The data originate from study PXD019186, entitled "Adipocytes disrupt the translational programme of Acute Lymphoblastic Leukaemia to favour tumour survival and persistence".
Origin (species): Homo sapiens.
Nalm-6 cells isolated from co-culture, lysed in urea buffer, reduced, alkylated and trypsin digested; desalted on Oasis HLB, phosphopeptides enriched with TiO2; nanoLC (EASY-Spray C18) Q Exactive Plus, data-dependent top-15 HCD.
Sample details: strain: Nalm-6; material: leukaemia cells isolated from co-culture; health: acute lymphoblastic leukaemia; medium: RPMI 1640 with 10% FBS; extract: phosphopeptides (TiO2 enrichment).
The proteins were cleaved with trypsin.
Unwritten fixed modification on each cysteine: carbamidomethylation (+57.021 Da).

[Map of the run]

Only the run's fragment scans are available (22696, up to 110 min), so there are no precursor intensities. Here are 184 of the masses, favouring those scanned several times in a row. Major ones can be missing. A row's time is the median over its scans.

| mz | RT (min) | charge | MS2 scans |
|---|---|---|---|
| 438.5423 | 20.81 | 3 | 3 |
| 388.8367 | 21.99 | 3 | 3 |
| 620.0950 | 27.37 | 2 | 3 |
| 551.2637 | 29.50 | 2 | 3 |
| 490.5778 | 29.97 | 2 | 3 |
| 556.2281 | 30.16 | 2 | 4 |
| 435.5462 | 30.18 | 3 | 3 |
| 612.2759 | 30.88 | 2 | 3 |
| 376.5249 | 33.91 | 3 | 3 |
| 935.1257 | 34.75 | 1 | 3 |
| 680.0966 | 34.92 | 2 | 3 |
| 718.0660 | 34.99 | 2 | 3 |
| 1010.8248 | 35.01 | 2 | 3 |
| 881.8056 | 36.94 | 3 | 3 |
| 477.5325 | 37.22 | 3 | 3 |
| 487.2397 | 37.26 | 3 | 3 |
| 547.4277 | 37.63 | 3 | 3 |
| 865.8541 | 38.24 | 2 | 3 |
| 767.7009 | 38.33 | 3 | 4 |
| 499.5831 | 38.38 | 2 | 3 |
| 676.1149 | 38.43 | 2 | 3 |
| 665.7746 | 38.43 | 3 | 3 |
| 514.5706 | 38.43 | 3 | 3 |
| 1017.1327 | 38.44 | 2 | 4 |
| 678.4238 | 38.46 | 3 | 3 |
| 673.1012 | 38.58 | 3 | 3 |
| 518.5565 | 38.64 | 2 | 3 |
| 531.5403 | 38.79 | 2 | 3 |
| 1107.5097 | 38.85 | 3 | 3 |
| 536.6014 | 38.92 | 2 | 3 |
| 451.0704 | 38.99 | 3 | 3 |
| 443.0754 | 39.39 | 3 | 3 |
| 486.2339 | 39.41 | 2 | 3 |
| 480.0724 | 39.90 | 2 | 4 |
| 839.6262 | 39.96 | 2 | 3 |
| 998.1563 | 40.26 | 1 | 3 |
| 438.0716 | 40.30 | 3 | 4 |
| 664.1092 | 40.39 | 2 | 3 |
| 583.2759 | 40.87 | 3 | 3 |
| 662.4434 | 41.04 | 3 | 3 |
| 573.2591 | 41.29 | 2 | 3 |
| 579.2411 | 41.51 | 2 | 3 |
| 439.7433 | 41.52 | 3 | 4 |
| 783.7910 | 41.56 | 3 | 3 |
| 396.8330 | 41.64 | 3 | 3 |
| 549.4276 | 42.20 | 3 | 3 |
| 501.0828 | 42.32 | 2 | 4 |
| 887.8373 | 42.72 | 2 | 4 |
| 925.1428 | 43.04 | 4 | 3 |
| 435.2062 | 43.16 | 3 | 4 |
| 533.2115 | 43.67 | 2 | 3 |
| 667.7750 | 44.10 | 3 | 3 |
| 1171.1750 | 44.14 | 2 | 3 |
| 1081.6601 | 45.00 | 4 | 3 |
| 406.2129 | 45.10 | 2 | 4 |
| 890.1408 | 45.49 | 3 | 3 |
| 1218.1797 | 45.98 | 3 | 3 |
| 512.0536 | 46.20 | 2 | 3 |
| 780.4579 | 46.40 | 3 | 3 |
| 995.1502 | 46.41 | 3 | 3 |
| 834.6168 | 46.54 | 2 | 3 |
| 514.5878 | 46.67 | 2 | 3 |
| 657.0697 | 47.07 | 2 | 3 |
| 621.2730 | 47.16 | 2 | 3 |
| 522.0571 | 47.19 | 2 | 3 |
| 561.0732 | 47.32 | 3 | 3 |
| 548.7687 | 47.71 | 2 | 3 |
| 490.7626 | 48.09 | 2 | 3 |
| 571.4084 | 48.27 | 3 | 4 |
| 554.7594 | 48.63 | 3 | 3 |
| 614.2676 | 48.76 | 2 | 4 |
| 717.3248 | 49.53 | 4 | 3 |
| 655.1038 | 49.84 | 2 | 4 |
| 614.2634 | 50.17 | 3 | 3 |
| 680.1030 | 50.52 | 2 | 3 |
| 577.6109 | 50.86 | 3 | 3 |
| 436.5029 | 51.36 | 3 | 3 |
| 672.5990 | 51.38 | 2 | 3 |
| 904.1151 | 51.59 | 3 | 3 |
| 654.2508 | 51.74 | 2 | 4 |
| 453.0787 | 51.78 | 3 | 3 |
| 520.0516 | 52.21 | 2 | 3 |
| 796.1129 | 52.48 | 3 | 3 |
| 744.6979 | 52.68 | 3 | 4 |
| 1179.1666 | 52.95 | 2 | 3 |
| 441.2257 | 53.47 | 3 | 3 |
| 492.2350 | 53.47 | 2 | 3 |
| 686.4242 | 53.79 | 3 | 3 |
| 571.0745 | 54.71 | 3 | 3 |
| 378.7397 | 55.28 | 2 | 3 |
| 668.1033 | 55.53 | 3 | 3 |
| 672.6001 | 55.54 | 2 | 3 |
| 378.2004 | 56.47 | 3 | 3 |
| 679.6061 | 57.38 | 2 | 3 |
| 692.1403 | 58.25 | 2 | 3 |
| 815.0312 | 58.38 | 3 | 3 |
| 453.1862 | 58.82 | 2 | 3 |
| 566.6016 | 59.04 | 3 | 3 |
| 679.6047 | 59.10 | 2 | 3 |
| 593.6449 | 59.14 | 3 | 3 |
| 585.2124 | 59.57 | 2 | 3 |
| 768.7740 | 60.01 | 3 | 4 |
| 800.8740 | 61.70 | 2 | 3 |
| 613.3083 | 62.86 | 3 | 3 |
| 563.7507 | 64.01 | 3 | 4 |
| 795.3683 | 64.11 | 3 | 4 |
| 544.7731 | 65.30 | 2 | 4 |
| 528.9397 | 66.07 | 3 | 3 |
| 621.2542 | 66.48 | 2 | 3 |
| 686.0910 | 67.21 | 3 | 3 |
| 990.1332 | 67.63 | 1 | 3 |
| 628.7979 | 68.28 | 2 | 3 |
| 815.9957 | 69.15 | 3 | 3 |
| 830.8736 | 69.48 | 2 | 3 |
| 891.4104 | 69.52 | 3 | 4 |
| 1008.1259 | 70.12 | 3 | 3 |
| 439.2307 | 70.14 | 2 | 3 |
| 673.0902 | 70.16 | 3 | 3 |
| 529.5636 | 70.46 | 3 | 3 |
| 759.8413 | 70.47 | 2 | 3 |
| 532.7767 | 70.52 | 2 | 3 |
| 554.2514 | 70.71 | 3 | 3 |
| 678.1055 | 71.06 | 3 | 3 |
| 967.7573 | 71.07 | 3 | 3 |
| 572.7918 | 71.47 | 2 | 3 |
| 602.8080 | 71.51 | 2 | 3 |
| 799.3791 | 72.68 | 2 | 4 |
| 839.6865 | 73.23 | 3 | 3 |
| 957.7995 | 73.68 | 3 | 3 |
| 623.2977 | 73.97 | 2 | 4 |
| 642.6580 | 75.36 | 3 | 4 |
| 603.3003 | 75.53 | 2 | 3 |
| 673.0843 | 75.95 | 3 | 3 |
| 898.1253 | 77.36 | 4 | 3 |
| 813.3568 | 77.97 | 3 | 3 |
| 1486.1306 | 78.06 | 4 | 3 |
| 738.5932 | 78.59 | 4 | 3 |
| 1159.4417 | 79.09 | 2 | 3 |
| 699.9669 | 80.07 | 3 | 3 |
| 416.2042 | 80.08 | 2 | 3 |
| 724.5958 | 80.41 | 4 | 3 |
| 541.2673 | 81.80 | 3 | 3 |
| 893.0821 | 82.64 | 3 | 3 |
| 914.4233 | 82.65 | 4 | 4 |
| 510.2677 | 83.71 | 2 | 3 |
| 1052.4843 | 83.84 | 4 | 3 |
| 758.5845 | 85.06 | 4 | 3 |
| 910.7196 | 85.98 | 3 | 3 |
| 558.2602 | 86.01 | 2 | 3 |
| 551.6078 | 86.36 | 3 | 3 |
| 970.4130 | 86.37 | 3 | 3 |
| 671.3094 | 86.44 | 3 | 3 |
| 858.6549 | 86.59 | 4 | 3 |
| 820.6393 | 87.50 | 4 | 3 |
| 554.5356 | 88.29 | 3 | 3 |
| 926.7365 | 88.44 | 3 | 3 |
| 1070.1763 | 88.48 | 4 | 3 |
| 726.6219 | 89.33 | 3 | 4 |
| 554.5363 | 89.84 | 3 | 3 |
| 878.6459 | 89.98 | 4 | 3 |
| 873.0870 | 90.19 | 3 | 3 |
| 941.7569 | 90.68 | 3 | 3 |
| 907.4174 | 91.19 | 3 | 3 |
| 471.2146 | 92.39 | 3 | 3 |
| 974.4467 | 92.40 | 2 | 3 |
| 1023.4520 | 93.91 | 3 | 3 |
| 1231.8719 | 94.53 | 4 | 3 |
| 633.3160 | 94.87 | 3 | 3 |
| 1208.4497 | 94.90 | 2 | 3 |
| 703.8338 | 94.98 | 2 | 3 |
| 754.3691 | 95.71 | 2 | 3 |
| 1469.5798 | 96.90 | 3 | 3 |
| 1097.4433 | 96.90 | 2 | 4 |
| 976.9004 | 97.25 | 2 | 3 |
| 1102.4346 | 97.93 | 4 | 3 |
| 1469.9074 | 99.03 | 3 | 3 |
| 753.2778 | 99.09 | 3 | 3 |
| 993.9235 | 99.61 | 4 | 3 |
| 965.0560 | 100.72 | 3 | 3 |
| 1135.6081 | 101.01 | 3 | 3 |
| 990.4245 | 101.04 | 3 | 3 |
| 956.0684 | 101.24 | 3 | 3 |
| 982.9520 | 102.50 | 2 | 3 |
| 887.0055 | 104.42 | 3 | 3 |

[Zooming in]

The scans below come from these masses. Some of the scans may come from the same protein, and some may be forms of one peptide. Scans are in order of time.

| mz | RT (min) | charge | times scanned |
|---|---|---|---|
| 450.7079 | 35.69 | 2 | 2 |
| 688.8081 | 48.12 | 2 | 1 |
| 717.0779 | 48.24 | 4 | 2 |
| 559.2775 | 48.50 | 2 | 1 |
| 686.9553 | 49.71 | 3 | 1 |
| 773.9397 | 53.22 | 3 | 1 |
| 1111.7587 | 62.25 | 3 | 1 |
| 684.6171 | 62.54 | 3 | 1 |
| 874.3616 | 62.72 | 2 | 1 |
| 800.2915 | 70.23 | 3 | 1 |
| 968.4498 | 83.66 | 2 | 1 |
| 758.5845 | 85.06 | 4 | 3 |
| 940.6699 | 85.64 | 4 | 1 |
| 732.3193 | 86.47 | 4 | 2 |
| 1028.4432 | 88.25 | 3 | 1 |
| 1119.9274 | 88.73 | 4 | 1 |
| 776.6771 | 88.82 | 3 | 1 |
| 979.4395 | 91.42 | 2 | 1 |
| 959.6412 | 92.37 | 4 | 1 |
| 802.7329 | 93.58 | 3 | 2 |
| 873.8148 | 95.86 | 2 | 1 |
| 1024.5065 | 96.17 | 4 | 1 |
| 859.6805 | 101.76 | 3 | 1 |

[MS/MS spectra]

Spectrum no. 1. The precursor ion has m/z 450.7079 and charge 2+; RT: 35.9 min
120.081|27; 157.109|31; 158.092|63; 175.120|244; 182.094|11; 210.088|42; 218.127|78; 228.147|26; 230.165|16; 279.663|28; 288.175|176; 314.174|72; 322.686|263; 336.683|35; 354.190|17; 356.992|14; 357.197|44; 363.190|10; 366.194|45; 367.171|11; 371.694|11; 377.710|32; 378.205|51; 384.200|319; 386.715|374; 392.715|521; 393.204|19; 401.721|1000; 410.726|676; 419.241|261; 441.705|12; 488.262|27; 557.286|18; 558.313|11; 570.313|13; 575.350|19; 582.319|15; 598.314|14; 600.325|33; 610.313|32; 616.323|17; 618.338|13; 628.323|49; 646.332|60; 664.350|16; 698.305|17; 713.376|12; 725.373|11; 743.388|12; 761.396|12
Fragment matches:
* 175.12 = y1
* 419.24 = y3
* 228.15 = b2
* 157.11 = y1-H2O
* 158.09 = y1-NH3
* 488.26 = y4-H2O
* 646.33 = y6-H3PO4
* 384.20 = b4-H3PO4
* 628.32 = b6-H3PO4
* 401.72 = precursor-H3PO4²⁺
* 441.71 = precursor-H2O²⁺
* 120.08 = immonium F
Proposed peptides:
  RAS[+79.9663]SPFR (0.45)
  RASS[+79.9663]PFR (0.45)
These differ only in where the modification sits.
Source protein: Nucleolar and coiled-body phosphoprotein 1 (NOLC1, Q14978)

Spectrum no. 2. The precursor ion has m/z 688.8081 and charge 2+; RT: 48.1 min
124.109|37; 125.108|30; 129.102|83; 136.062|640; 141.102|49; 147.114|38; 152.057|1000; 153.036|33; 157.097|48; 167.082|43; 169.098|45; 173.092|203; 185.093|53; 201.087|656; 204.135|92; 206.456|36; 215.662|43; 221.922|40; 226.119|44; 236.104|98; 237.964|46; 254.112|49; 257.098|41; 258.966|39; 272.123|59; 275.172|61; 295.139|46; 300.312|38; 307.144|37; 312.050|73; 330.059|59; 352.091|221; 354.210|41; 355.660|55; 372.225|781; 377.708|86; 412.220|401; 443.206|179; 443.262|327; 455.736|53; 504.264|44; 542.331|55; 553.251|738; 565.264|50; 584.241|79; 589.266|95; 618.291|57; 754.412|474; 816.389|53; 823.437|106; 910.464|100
Fragment matches:
* 147.11 = y1
* 204.14 = y2
* 275.17 = y3
* 372.23 = y4
* 443.26 = y5
* 542.33 = y6
* 754.41 = y8
* 377.71 = y8²⁺
* 553.25 = y11²⁺
* 201.09 = b2
* 272.12 = b3
* 129.10 = y1-H2O
* 823.44 = y9-H3PO4
* 412.22 = y9-H3PO4²⁺
* 910.46 = y10-H3PO4
* 455.74 = y10-H3PO4²⁺
* 504.26 = y11-H3PO4²⁺
* 254.11 = b3-H2O
* 173.09 = a2
* 141.10 = int(AP-CO)
* 157.10 = int(PS-CO)
* 167.08 = int(PS-H2O)
* 169.10 = int(AP)
* 185.09 = int(PS)
* 226.12 = int(PAG)
* 352.09 = int(PSS[+79.9663])
Proposed peptides:
  AEAPSS[+79.9663]PDVAPAGK (0.95)
Source protein: PHD and RING finger domain-containing protein 1 (PHRF1, Q9P1Y6)

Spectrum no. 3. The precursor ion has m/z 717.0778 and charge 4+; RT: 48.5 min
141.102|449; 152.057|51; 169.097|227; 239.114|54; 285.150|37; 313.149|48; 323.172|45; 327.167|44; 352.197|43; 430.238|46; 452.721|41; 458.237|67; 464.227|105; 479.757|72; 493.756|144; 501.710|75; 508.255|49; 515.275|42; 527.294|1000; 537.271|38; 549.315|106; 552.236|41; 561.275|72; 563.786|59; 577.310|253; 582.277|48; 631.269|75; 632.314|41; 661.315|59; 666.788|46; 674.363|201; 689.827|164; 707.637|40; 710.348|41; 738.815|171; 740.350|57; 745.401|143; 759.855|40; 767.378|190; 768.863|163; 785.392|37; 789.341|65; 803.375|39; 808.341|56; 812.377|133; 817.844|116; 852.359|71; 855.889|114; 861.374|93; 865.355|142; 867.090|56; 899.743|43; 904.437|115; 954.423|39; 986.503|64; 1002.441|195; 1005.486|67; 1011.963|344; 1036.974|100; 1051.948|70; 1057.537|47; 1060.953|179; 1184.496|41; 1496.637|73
Fragment matches:
* 430.24 = y4
* 527.29 = y5
* 808.34 = y8
* 865.36 = y9
* 501.71 = y10²⁺
* 552.24 = y11²⁺
* 631.27 = y13²⁺
* 666.79 = y14²⁺
* 738.82 = y16²⁺
* 789.34 = y17²⁺
* 817.84 = y18²⁺
* 861.37 = y19²⁺
* 1060.95 = y24²⁺
* 707.64 = y24³⁺
* 899.74 = y29³⁺
* 169.10 = b2
* 632.31 = b6
* 745.40 = b7
* 986.50 = b10
* 493.76 = b10²⁺
* 1057.54 = b11
* 767.38 = b17²⁺
* 327.17 = y7-H3PO4²⁺
* 710.35 = y8-H3PO4
* 904.44 = y10-H3PO4
* 452.72 = y10-H3PO4²⁺
* 1005.49 = y11-H3PO4
* 582.28 = y13-H3PO4²⁺
* 661.32 = y15-H3PO4²⁺
* 689.83 = y16-H3PO4²⁺
* 740.35 = y17-H3PO4²⁺
* 768.86 = y18-H3PO4²⁺
* 812.38 = y19-H3PO4²⁺
* 852.36 = y19-H2O²⁺
* 855.89 = y20-H3PO4²⁺
* 1011.96 = y24-H3PO4²⁺
* 1051.95 = y24-H2O²⁺
* 563.79 = b12-H2O²⁺
* 141.10 = a2
* 239.11 = int(TH)
* 313.15 = int(PSGA)
* 323.17 = int(PPQ)
* 352.20 = int(THL)
* 464.23 = int(PQTH)
* 561.28 = int(PPQTH)
* 577.31 = int(PQTHL)
* 674.36 = int(PPQTHL)
Proposed peptides:
  APPQTHLPSGASSGTGSASATHGGGS[+79.9663]PPGTR (0.99)
Source protein: Large proline-rich protein BAG6 (BAG6, P46379)

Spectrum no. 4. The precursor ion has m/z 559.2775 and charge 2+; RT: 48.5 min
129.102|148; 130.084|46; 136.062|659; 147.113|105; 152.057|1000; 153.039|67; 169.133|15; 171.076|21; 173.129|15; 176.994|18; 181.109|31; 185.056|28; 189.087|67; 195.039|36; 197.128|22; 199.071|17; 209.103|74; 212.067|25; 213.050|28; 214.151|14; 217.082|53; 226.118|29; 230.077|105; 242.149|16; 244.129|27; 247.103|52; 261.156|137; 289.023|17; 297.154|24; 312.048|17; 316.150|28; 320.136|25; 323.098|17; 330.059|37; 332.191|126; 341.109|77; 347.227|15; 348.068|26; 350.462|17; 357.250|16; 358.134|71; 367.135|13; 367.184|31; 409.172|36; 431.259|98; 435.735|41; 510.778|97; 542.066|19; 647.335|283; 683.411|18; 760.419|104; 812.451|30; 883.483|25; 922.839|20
Fragment matches:
* 147.11 = y1
* 261.16 = y2
* 332.19 = y3
* 431.26 = y4
* 647.34 = y6
* 760.42 = y7
* 230.08 = b2
* 358.13 = b3
* 129.10 = y1-H2O
* 130.08 = y1-NH3
* 244.13 = y2-NH3
* 435.74 = y8-H2O²⁺
* 212.07 = b2-H2O
* 213.05 = b2-NH3
* 341.11 = b3-NH3
* 316.15 = int(SEV)
Proposed peptides:
  DNQLSEVANK (0.99)
Source protein: Nucleolar and coiled-body phosphoprotein 1 (NOLC1, Q14978)

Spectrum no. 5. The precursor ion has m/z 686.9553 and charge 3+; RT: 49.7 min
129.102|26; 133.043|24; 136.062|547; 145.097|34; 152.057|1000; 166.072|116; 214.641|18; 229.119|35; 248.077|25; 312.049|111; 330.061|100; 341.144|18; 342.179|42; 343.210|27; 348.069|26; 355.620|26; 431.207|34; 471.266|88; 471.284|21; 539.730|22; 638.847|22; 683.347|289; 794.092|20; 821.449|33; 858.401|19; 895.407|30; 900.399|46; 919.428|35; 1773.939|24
Fragment matches:
* 343.21 = y3
* 471.27 = y4
* 683.35 = y6
* 342.18 = y6²⁺
* 900.40 = y8
* 895.41 = b9
* 145.10 = a2
* 133.04 = immonium C(cam)
Proposed peptides:
  ATPGHTGCLS[+79.9663]PGCPDQPAR (0.90)
Source protein: PIDD1 alternative open reading frame protein (PIDD1, C0HMD6)

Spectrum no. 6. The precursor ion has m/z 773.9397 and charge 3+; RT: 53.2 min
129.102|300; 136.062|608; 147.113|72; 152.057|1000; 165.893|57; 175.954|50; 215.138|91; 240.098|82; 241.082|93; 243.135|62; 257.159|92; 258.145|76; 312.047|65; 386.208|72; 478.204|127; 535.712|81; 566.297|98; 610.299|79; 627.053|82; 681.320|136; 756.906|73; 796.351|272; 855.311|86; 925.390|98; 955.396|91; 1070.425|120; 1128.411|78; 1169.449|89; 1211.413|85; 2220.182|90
Fragment matches:
* 147.11 = y1
* 566.30 = y4
* 681.32 = y5
* 796.35 = y6
* 925.39 = y7
* 1169.45 = y9
* 855.31 = b7
* 129.10 = y1-H2O
* 257.16 = y2-H2O
* 258.15 = y2-NH3
* 386.21 = y3-NH3
Proposed peptides:
  KSLDS[+79.9663]DES[+79.9663]EDEEDDYQQK (0.40)
  KS[+79.9663]LDSDES[+79.9663]EDEEDDYQQK (0.40)
  KS[+79.9663]LDS[+79.9663]DESEDEEDDYQQK (0.10)
These differ only in where the modification sits.
Source protein: 28 kDa heat- and acid-stable phosphoprotein (PDAP1, Q13442)

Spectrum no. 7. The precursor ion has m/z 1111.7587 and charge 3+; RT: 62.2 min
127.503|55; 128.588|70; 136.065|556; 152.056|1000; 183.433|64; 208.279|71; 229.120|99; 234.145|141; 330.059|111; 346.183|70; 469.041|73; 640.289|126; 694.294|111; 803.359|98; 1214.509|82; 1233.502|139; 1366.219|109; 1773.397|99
Fragment matches:
* 234.15 = y2
* 640.29 = y5
* 803.36 = y6
* 1233.50 = y12
* 694.29 = y14²⁺
Proposed peptides:
  GYNHGQGSYSYSNSYNS[+79.9663]PGGGGGSDYNYESK (0.25)
  GYNHGQGS[+79.9663]YSYSNSYNSPGGGGGSDYNYESK (0.05)
  GYNHGQGSYS[+79.9663]YSNSYNSPGGGGGSDYNYESK (0.05)
  GYNHGQGSYSYSNS[+79.9663]YNSPGGGGGSDYNYESK (0.05)
  none of these (0.60)
These differ only in where the modification sits.
Source protein: Interleukin enhancer-binding factor 3 (ILF3, Q12906), if the peptide is right

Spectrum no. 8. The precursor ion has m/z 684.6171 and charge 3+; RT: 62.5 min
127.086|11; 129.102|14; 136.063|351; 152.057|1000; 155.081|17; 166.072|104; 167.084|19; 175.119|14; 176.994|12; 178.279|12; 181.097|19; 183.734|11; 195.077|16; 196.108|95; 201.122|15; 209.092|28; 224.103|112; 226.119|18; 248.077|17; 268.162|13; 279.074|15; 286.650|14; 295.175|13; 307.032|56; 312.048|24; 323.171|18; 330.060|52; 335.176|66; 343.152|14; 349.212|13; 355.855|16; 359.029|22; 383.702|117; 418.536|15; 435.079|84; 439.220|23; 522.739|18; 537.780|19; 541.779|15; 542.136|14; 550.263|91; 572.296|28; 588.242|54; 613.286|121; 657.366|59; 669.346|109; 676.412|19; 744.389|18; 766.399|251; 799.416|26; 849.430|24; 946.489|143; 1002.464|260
Fragment matches:
* 175.12 = y1
* 572.30 = y4
* 286.65 = y4²⁺
* 669.35 = y5
* 335.18 = y5²⁺
* 766.40 = y6
* 383.70 = y6²⁺
* 522.74 = y8²⁺
* 849.43 = y7-H3PO4
* 946.49 = y8-H3PO4
* 537.78 = y9-H3PO4²⁺
* 588.24 = b6-H3PO4
* 323.17 = int(PPQ)
* 550.26 = int(PSNGPP)
Proposed peptides:
  YS[+79.9663]PSNGPPQPT[+79.9663]PPPHYR (0.85)
  YSPS[+79.9663]NGPPQPT[+79.9663]PPPHYR (0.10)
These differ only in where the modification sits.
Source protein: Protein CBFA2T3 (CBFA2T3, O75081)

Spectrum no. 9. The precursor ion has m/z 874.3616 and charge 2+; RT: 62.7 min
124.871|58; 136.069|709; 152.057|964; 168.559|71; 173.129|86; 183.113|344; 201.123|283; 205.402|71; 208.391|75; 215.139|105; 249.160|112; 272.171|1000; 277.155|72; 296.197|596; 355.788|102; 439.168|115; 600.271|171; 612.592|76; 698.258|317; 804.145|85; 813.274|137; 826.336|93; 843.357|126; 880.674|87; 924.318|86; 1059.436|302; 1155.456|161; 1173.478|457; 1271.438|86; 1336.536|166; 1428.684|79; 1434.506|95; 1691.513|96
Fragment matches:
* 272.17 = y2
* 439.17 = y3
* 698.26 = y6
* 813.27 = y7
* 1271.44 = y11
* 1434.51 = y12
* 201.12 = b2
* 600.27 = y6-H3PO4
* 843.36 = y8-H3PO4
* 924.32 = y8-NH3
* 1059.44 = y10-H3PO4
* 1173.48 = y11-H3PO4
* 1336.54 = y12-H3PO4
* 183.11 = b2-H2O
* 296.20 = b3-H2O
* 173.13 = a2
* 215.14 = int(TL)
* 249.16 = int(LY-CO)
* 277.16 = int(LY)
Proposed peptides:
  VTLYNTDQDGSDS[+79.9663]PR (0.99)
Source protein: Forkhead box protein J3 (FOXJ3, Q9UPW0)

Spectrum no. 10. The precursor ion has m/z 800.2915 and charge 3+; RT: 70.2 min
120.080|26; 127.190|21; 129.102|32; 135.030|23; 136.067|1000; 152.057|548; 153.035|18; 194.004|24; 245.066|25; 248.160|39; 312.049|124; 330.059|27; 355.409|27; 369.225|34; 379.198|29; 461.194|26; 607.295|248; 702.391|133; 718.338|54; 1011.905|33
Fragment matches:
* 248.16 = y2
* 379.20 = y3
* 607.30 = y5
* 129.10 = y1-H2O
* 718.34 = y6-NH3
Proposed peptides:
  YGGDS[+79.9663]DHPSDGETS[+79.9663]VQPMMTK (0.15)
  YGGDS[+79.9663]DHPS[+79.9663]DGETSVQPMMTK (0.10)
  YGGDSDHPS[+79.9663]DGETS[+79.9663]VQPMMTK (0.10)
  YGGDS[+79.9663]DHPSDGET[+79.9663]SVQPMMTK (0.10)
  none of these (0.55)
These differ only in where the modification sits.
Source protein: Microprocessor complex subunit DGCR8 (DGCR8, Q8WYQ5), if the peptide is right

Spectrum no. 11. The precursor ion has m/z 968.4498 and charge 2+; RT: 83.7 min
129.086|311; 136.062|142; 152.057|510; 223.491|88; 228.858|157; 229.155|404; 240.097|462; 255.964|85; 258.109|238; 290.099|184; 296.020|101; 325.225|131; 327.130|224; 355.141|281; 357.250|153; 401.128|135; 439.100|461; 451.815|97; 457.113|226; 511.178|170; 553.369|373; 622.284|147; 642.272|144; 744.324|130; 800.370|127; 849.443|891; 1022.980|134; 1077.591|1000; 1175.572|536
Fragment matches:
* 229.16 = y2
* 357.25 = y3
* 553.37 = y5
* 1175.57 = y11
* 258.11 = b2
* 1077.59 = y11-H3PO4
* 240.10 = b2-H2O
* 327.13 = b3-H2O
* 642.27 = b6-H2O
* 290.10 = int(SSD)
* 325.23 = int(PVK)
Proposed peptides:
  EQSSDLTPSGDVS[+79.9663]PVKPL (0.85)
  none of these (0.15)
Source protein: Microprocessor complex subunit DGCR8 (DGCR8, Q8WYQ5)

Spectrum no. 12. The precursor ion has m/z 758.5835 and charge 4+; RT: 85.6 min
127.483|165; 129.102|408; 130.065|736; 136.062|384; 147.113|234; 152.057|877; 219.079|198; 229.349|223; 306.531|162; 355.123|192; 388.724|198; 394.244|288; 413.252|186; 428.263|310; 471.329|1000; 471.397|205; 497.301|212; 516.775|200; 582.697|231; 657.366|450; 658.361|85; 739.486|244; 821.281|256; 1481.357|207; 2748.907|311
Fragment matches: -
Proposed peptides: no confident match

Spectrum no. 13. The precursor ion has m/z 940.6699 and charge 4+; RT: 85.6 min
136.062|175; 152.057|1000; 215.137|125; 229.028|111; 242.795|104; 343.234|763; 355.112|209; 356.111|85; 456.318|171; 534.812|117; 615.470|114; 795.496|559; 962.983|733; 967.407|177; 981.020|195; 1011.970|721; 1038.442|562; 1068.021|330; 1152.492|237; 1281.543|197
Fragment matches:
* 343.23 = y3
* 456.32 = y4
* 795.50 = y7
* 1011.97 = y17²⁺
* 967.41 = b8
* 1038.44 = b9
* 1152.49 = b10
* 1281.54 = b11
* 962.98 = y17-H3PO4²⁺
* 215.14 = a2
Proposed peptides:
  LEEHAEEEANEEDVLGDET[+79.9663]EEEETKPIELPVK (0.45)
  LEEHAEEEANEEDVLGDETEEEET[+79.9663]KPIELPVK (0.45)
These differ only in where the modification sits.
Source protein: SAP domain-containing ribonucleoprotein (SARNP, P82979)

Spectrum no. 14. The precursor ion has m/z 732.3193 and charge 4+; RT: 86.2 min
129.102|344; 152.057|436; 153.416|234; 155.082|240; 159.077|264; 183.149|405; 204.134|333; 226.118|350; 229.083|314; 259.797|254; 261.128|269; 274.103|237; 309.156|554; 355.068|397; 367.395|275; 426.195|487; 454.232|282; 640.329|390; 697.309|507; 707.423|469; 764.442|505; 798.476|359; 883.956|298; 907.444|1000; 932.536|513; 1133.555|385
Fragment matches:
* 204.13 = y2
* 697.31 = y6
* 907.44 = y8
* 454.23 = y8²⁺
* 1133.56 = y10
* 159.08 = b2
* 274.10 = b3
* 129.10 = y1-H2O
* 426.20 = b5-H2O
* 309.16 = int(PPN)
Proposed peptides:
  TGDLGIPPNPEDRS[+79.9663]PS[+79.9663]PEPIYNSEGK (0.60)
  none of these (0.40)
Source protein: Isoform 5 of Splicing factor 1 (SF1, Q15637-5) (or a close relative), if the peptide is right

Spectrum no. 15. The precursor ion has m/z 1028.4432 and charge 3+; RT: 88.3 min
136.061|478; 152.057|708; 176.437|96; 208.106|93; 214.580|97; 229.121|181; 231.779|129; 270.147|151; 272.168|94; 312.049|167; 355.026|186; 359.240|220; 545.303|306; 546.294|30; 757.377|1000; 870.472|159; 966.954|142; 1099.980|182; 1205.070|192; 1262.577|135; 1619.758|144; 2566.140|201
Fragment matches: -
Proposed peptides: unknown

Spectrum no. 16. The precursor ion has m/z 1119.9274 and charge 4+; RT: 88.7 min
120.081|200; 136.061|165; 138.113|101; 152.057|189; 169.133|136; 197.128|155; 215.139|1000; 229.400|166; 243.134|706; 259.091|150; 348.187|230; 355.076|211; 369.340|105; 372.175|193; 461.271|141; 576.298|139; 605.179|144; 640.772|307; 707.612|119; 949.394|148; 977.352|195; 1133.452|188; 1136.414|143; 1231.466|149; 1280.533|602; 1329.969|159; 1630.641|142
Fragment matches:
* 348.19 = y3
* 461.27 = y4
* 576.30 = y5
* 243.13 = b2
* 372.18 = b3
* 1630.64 = b14
* 1133.45 = y10-H3PO4
* 1280.53 = y11-H3PO4
* 640.77 = y11-H3PO4²⁺
* 215.14 = a2
* 169.13 = int(PV-CO)
* 197.13 = int(PV)
* 259.09 = int(EE)
* 120.08 = immonium F
Proposed peptides:
  IEEPVSMEMDNHMSDKDESCYDNAEAAFS[+79.9663]DDEEDLNSK (0.55)
  none of these (0.45)
Source protein: Integrator complex subunit 3 (INTS3, Q68E01), if the peptide is right

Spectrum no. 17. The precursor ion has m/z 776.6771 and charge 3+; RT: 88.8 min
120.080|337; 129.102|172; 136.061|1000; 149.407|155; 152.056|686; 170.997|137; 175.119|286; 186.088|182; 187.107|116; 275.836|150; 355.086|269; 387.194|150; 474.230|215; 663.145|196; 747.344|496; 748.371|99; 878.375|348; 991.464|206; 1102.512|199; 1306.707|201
Fragment matches:
* 175.12 = y1
* 387.19 = y3
* 474.23 = y4
* 747.34 = y6
* 878.38 = y7
* 991.46 = y8
* 120.08 = immonium F
Proposed peptides:
  EAFAQRPSS[+79.9663]APDLMCLSPDR (0.50)
  EAFAQRPS[+79.9663]SAPDLMCLSPDR (0.40)
These differ only in where the modification sits.
Source protein: M-phase inducer phosphatase 2 (CDC25B, P30305)

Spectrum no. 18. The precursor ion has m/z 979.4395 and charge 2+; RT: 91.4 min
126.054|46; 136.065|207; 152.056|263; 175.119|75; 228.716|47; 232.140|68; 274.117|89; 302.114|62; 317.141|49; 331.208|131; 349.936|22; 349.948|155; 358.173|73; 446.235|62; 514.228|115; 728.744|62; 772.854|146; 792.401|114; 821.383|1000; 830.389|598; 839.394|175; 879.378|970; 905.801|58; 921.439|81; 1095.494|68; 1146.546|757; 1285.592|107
Fragment matches:
* 175.12 = y1
* 232.14 = y2
* 331.21 = y3
* 446.24 = y4
* 792.40 = y7
* 921.44 = y8
* 1146.55 = y10
* 879.38 = y15²⁺
* 830.39 = y15-H3PO4²⁺
* 358.17 = int(PPY)
Proposed peptides:
  LSPPYSS[+79.9663]PQEFAQDVGR (0.75)
  LSPPYS[+79.9663]SPQEFAQDVGR (0.15)
These differ only in where the modification sits.
Source protein: Transcription intermediary factor 1-beta (TRIM28, Q13263)

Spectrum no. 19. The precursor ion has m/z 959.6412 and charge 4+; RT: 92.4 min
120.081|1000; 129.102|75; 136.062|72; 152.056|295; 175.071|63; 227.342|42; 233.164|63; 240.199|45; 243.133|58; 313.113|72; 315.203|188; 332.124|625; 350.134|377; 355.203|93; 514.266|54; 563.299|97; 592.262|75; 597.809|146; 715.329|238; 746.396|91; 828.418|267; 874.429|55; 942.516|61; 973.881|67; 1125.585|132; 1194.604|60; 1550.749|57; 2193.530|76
Fragment matches:
* 514.27 = y4
* 715.33 = y6
* 828.42 = y7
* 1125.59 = y10
* 563.30 = y10²⁺
* 350.13 = b3
* 592.26 = b5
* 129.10 = y1-H2O
* 1194.60 = y11-H3PO4
* 597.81 = y11-H3PO4²⁺
* 746.40 = y14-H3PO4²⁺
* 332.12 = b3-H2O
* 175.07 = a2
* 243.13 = int(IE)
* 120.08 = immonium F
Proposed peptides:
  DSFIENSS[+79.9663]S[+79.9663]NCTSGSSKPNSPSIS[+79.9663]PSILSNTEHK (0.20)
  DSFIENS[+79.9663]S[+79.9663]SNCTSGSSKPNSPSIS[+79.9663]PSILSNTEHK (0.20)
  DSFIENS[+79.9663]SS[+79.9663]NCTSGSSKPNSPSIS[+79.9663]PSILSNTEHK (0.20)
  none of these (0.40)
These differ only in where the modification sits.
Source protein: Ataxin-2 (ATXN2, Q99700), if the peptide is right

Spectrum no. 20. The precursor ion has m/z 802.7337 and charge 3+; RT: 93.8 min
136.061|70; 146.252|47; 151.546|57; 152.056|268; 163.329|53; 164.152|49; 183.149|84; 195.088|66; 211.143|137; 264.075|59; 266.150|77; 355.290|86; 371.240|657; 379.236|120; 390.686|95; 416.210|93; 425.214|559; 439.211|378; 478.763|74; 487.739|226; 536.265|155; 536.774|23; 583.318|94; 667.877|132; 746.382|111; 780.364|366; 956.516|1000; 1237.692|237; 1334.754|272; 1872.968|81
Fragment matches:
* 371.24 = y3
* 583.32 = y5
* 746.38 = y6
* 956.52 = y8
* 478.76 = y8²⁺
* 1237.69 = y11
* 1334.75 = y12
* 667.88 = y12²⁺
* 195.09 = b2
* 780.36 = b9-H3PO4
* 390.69 = b9-H3PO4²⁺
* 439.21 = b10-H3PO4²⁺
* 487.74 = b11-H3PO4²⁺
* 536.27 = b12-H3PO4²⁺
* 183.15 = int(LP-CO)
* 211.14 = int(LP)
* 266.15 = int(PPA)
* 379.24 = int(PPAL)
Proposed peptides:
  HGLTSGSAS[+79.9663]PPPPALPLYPDPVR (0.55)
  HGLTSGS[+79.9663]ASPPPPALPLYPDPVR (0.15)
  HGLTS[+79.9663]GSASPPPPALPLYPDPVR (0.15)
  HGLT[+79.9663]SGSASPPPPALPLYPDPVR (0.10)
These differ only in where the modification sits.
Source protein: Zinc finger protein 592 (ZNF592, Q92610)

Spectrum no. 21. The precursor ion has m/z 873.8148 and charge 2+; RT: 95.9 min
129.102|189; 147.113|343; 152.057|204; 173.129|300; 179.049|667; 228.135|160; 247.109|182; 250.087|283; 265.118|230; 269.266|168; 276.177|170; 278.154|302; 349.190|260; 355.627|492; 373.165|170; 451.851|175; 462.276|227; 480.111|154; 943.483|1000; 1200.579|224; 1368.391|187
Fragment matches:
* 147.11 = y1
* 278.15 = y2
* 349.19 = y3
* 462.28 = y4
* 129.10 = y1-H2O
* 265.12 = a2
Proposed peptides:
  EYDS[+79.9663]GDT[+79.9663]DEIIAMK (0.40)
  EY[+79.9663]DS[+79.9663]GDTDEIIAMK (0.30)
  EY[+79.9663]DSGDT[+79.9663]DEIIAMK (0.20)
These differ only in where the modification sits.
Source protein: Nucleolar protein 8 (NOL8, Q76FK4)

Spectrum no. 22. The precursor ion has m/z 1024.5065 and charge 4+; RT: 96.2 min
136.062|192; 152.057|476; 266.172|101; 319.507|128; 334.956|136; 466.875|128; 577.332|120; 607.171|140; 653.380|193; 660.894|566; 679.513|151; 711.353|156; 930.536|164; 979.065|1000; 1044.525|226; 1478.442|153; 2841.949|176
Fragment matches:
* 660.89 = y12²⁺
* 930.54 = y17²⁺
* 979.07 = y18²⁺
* 1044.53 = b10
Proposed peptides:
  RGPLSQNGSFGPS[+79.9663]PVSGGECSPPLTVEPPVRPLSATLNR (0.25)
  RGPLSQNGSFGPSPVSGGECS[+79.9663]PPLTVEPPVRPLSATLNR (0.25)
  RGPLSQNGSFGPSPVS[+79.9663]GGECSPPLTVEPPVRPLSATLNR (0.05)
  none of these (0.45)
These differ only in where the modification sits.
Source protein: Transport and Golgi organization protein 1 homolog (MIA3, Q5JRA6), if the peptide is right

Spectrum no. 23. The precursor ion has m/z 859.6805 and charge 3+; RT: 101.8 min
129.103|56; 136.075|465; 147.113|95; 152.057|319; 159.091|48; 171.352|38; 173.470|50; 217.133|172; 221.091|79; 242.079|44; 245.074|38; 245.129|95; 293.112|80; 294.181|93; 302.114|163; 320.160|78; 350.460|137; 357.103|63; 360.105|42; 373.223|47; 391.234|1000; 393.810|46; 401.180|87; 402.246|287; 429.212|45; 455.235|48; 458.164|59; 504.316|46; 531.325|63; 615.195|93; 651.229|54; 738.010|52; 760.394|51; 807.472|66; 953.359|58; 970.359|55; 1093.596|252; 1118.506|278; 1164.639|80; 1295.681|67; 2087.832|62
Fragment matches:
* 147.11 = y1
* 294.18 = y2
* 391.23 = y3
* 504.32 = y4
* 221.09 = b2
* 320.16 = b3
* 129.10 = y1-H2O
* 373.22 = y3-H2O
* 1118.51 = y10-H3PO4
* 953.36 = b8-NH3
* 217.13 = int(PF-CO)
* 245.07 = int(ED)
* 245.13 = int(PF)
* 293.11 = int(YE)
* 360.11 = int(DDE)
* 136.08 = immonium Y
Proposed peptides:
  YGVYEDENYEVGS[+79.9663]DDEEIPFK (0.85)
  none of these (0.15)
Source protein: E3 ubiquitin-protein ligase RNF113A (RNF113A, O15541)

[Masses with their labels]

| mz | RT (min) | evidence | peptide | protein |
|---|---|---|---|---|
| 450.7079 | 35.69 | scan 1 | RAS[+79.9663]SPFR (site uncertain) | NOLC1 |
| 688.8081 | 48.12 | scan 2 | AEAPSS[+79.9663]PDVAPAGK | PHRF1 |
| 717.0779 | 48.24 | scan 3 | APPQTHLPSGASSGTGSASATHGGGS[+79.9663]PPGTR | BAG6 |
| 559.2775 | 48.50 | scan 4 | DNQLSEVANK | NOLC1 |
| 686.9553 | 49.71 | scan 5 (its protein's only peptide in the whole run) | ATPGHTGCLS[+79.9663]PGCPDQPAR | PIDD1 (rests on one peptide) |
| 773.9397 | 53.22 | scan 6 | KSLDS[+79.9663]DES[+79.9663]EDEEDDYQQK (site uncertain) | PDAP1 |
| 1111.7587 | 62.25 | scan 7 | GYNHGQGSYSYSNSYNS[+79.9663]PGGGGGSDYNYESK (only a guess) | ILF3, if the peptide is right |
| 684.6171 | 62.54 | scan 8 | YS[+79.9663]PSNGPPQPT[+79.9663]PPPHYR (site uncertain) | CBFA2T3 |
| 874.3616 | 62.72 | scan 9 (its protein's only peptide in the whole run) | VTLYNTDQDGSDS[+79.9663]PR | FOXJ3 (rests on one peptide) |
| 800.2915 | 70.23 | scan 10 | YGGDS[+79.9663]DHPSDGETS[+79.9663]VQPMMTK (only a guess) | DGCR8, if the peptide is right |
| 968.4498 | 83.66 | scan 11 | EQSSDLTPSGDVS[+79.9663]PVKPL | DGCR8 |
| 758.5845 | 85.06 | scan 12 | unassigned | - |
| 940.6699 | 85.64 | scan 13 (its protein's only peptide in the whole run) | LEEHAEEEANEEDVLGDET[+79.9663]EEEETKPIELPVK (site uncertain) | SARNP (rests on one peptide) |
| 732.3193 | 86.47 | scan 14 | TGDLGIPPNPEDRS[+79.9663]PS[+79.9663]PEPIYNSEGK (uncertain) | SF1 (or a close relative), if the peptide is right |
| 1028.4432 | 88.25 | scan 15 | unassigned | - |
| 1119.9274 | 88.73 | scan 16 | IEEPVSMEMDNHMSDKDESCYDNAEAAFS[+79.9663]DDEEDLNSK (uncertain) | INTS3, if the peptide is right |
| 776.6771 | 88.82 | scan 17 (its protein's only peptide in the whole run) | EAFAQRPSS[+79.9663]APDLMCLSPDR (site uncertain) | CDC25B (rests on one peptide) |
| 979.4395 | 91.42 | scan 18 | LSPPYSS[+79.9663]PQEFAQDVGR (site uncertain) | TRIM28 |
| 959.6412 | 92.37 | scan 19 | DSFIENSS[+79.9663]S[+79.9663]NCTSGSSKPNSPSIS[+79.9663]PSILSNTEHK (only a guess) | ATXN2, if the peptide is right |
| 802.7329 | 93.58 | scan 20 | HGLTSGSAS[+79.9663]PPPPALPLYPDPVR (site uncertain) | ZNF592 |
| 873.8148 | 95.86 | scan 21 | EYDS[+79.9663]GDT[+79.9663]DEIIAMK (site uncertain) | NOL8 |
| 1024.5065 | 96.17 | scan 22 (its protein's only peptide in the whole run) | RGPLSQNGSFGPS[+79.9663]PVSGGECSPPLTVEPPVRPLSATLNR (only a guess) | MIA3, if the peptide is right (rests on one peptide) |
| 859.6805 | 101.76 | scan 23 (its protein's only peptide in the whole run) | YGVYEDENYEVGS[+79.9663]DDEEIPFK | RNF113A (rests on one peptide) |

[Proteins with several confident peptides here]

- Scans 1 and 4: 2 peptides of Nucleolar and coiled-body phosphoprotein 1 (NOLC1, Q14978). These scans cover residues 24-33 and 620-626 of its 699 residues.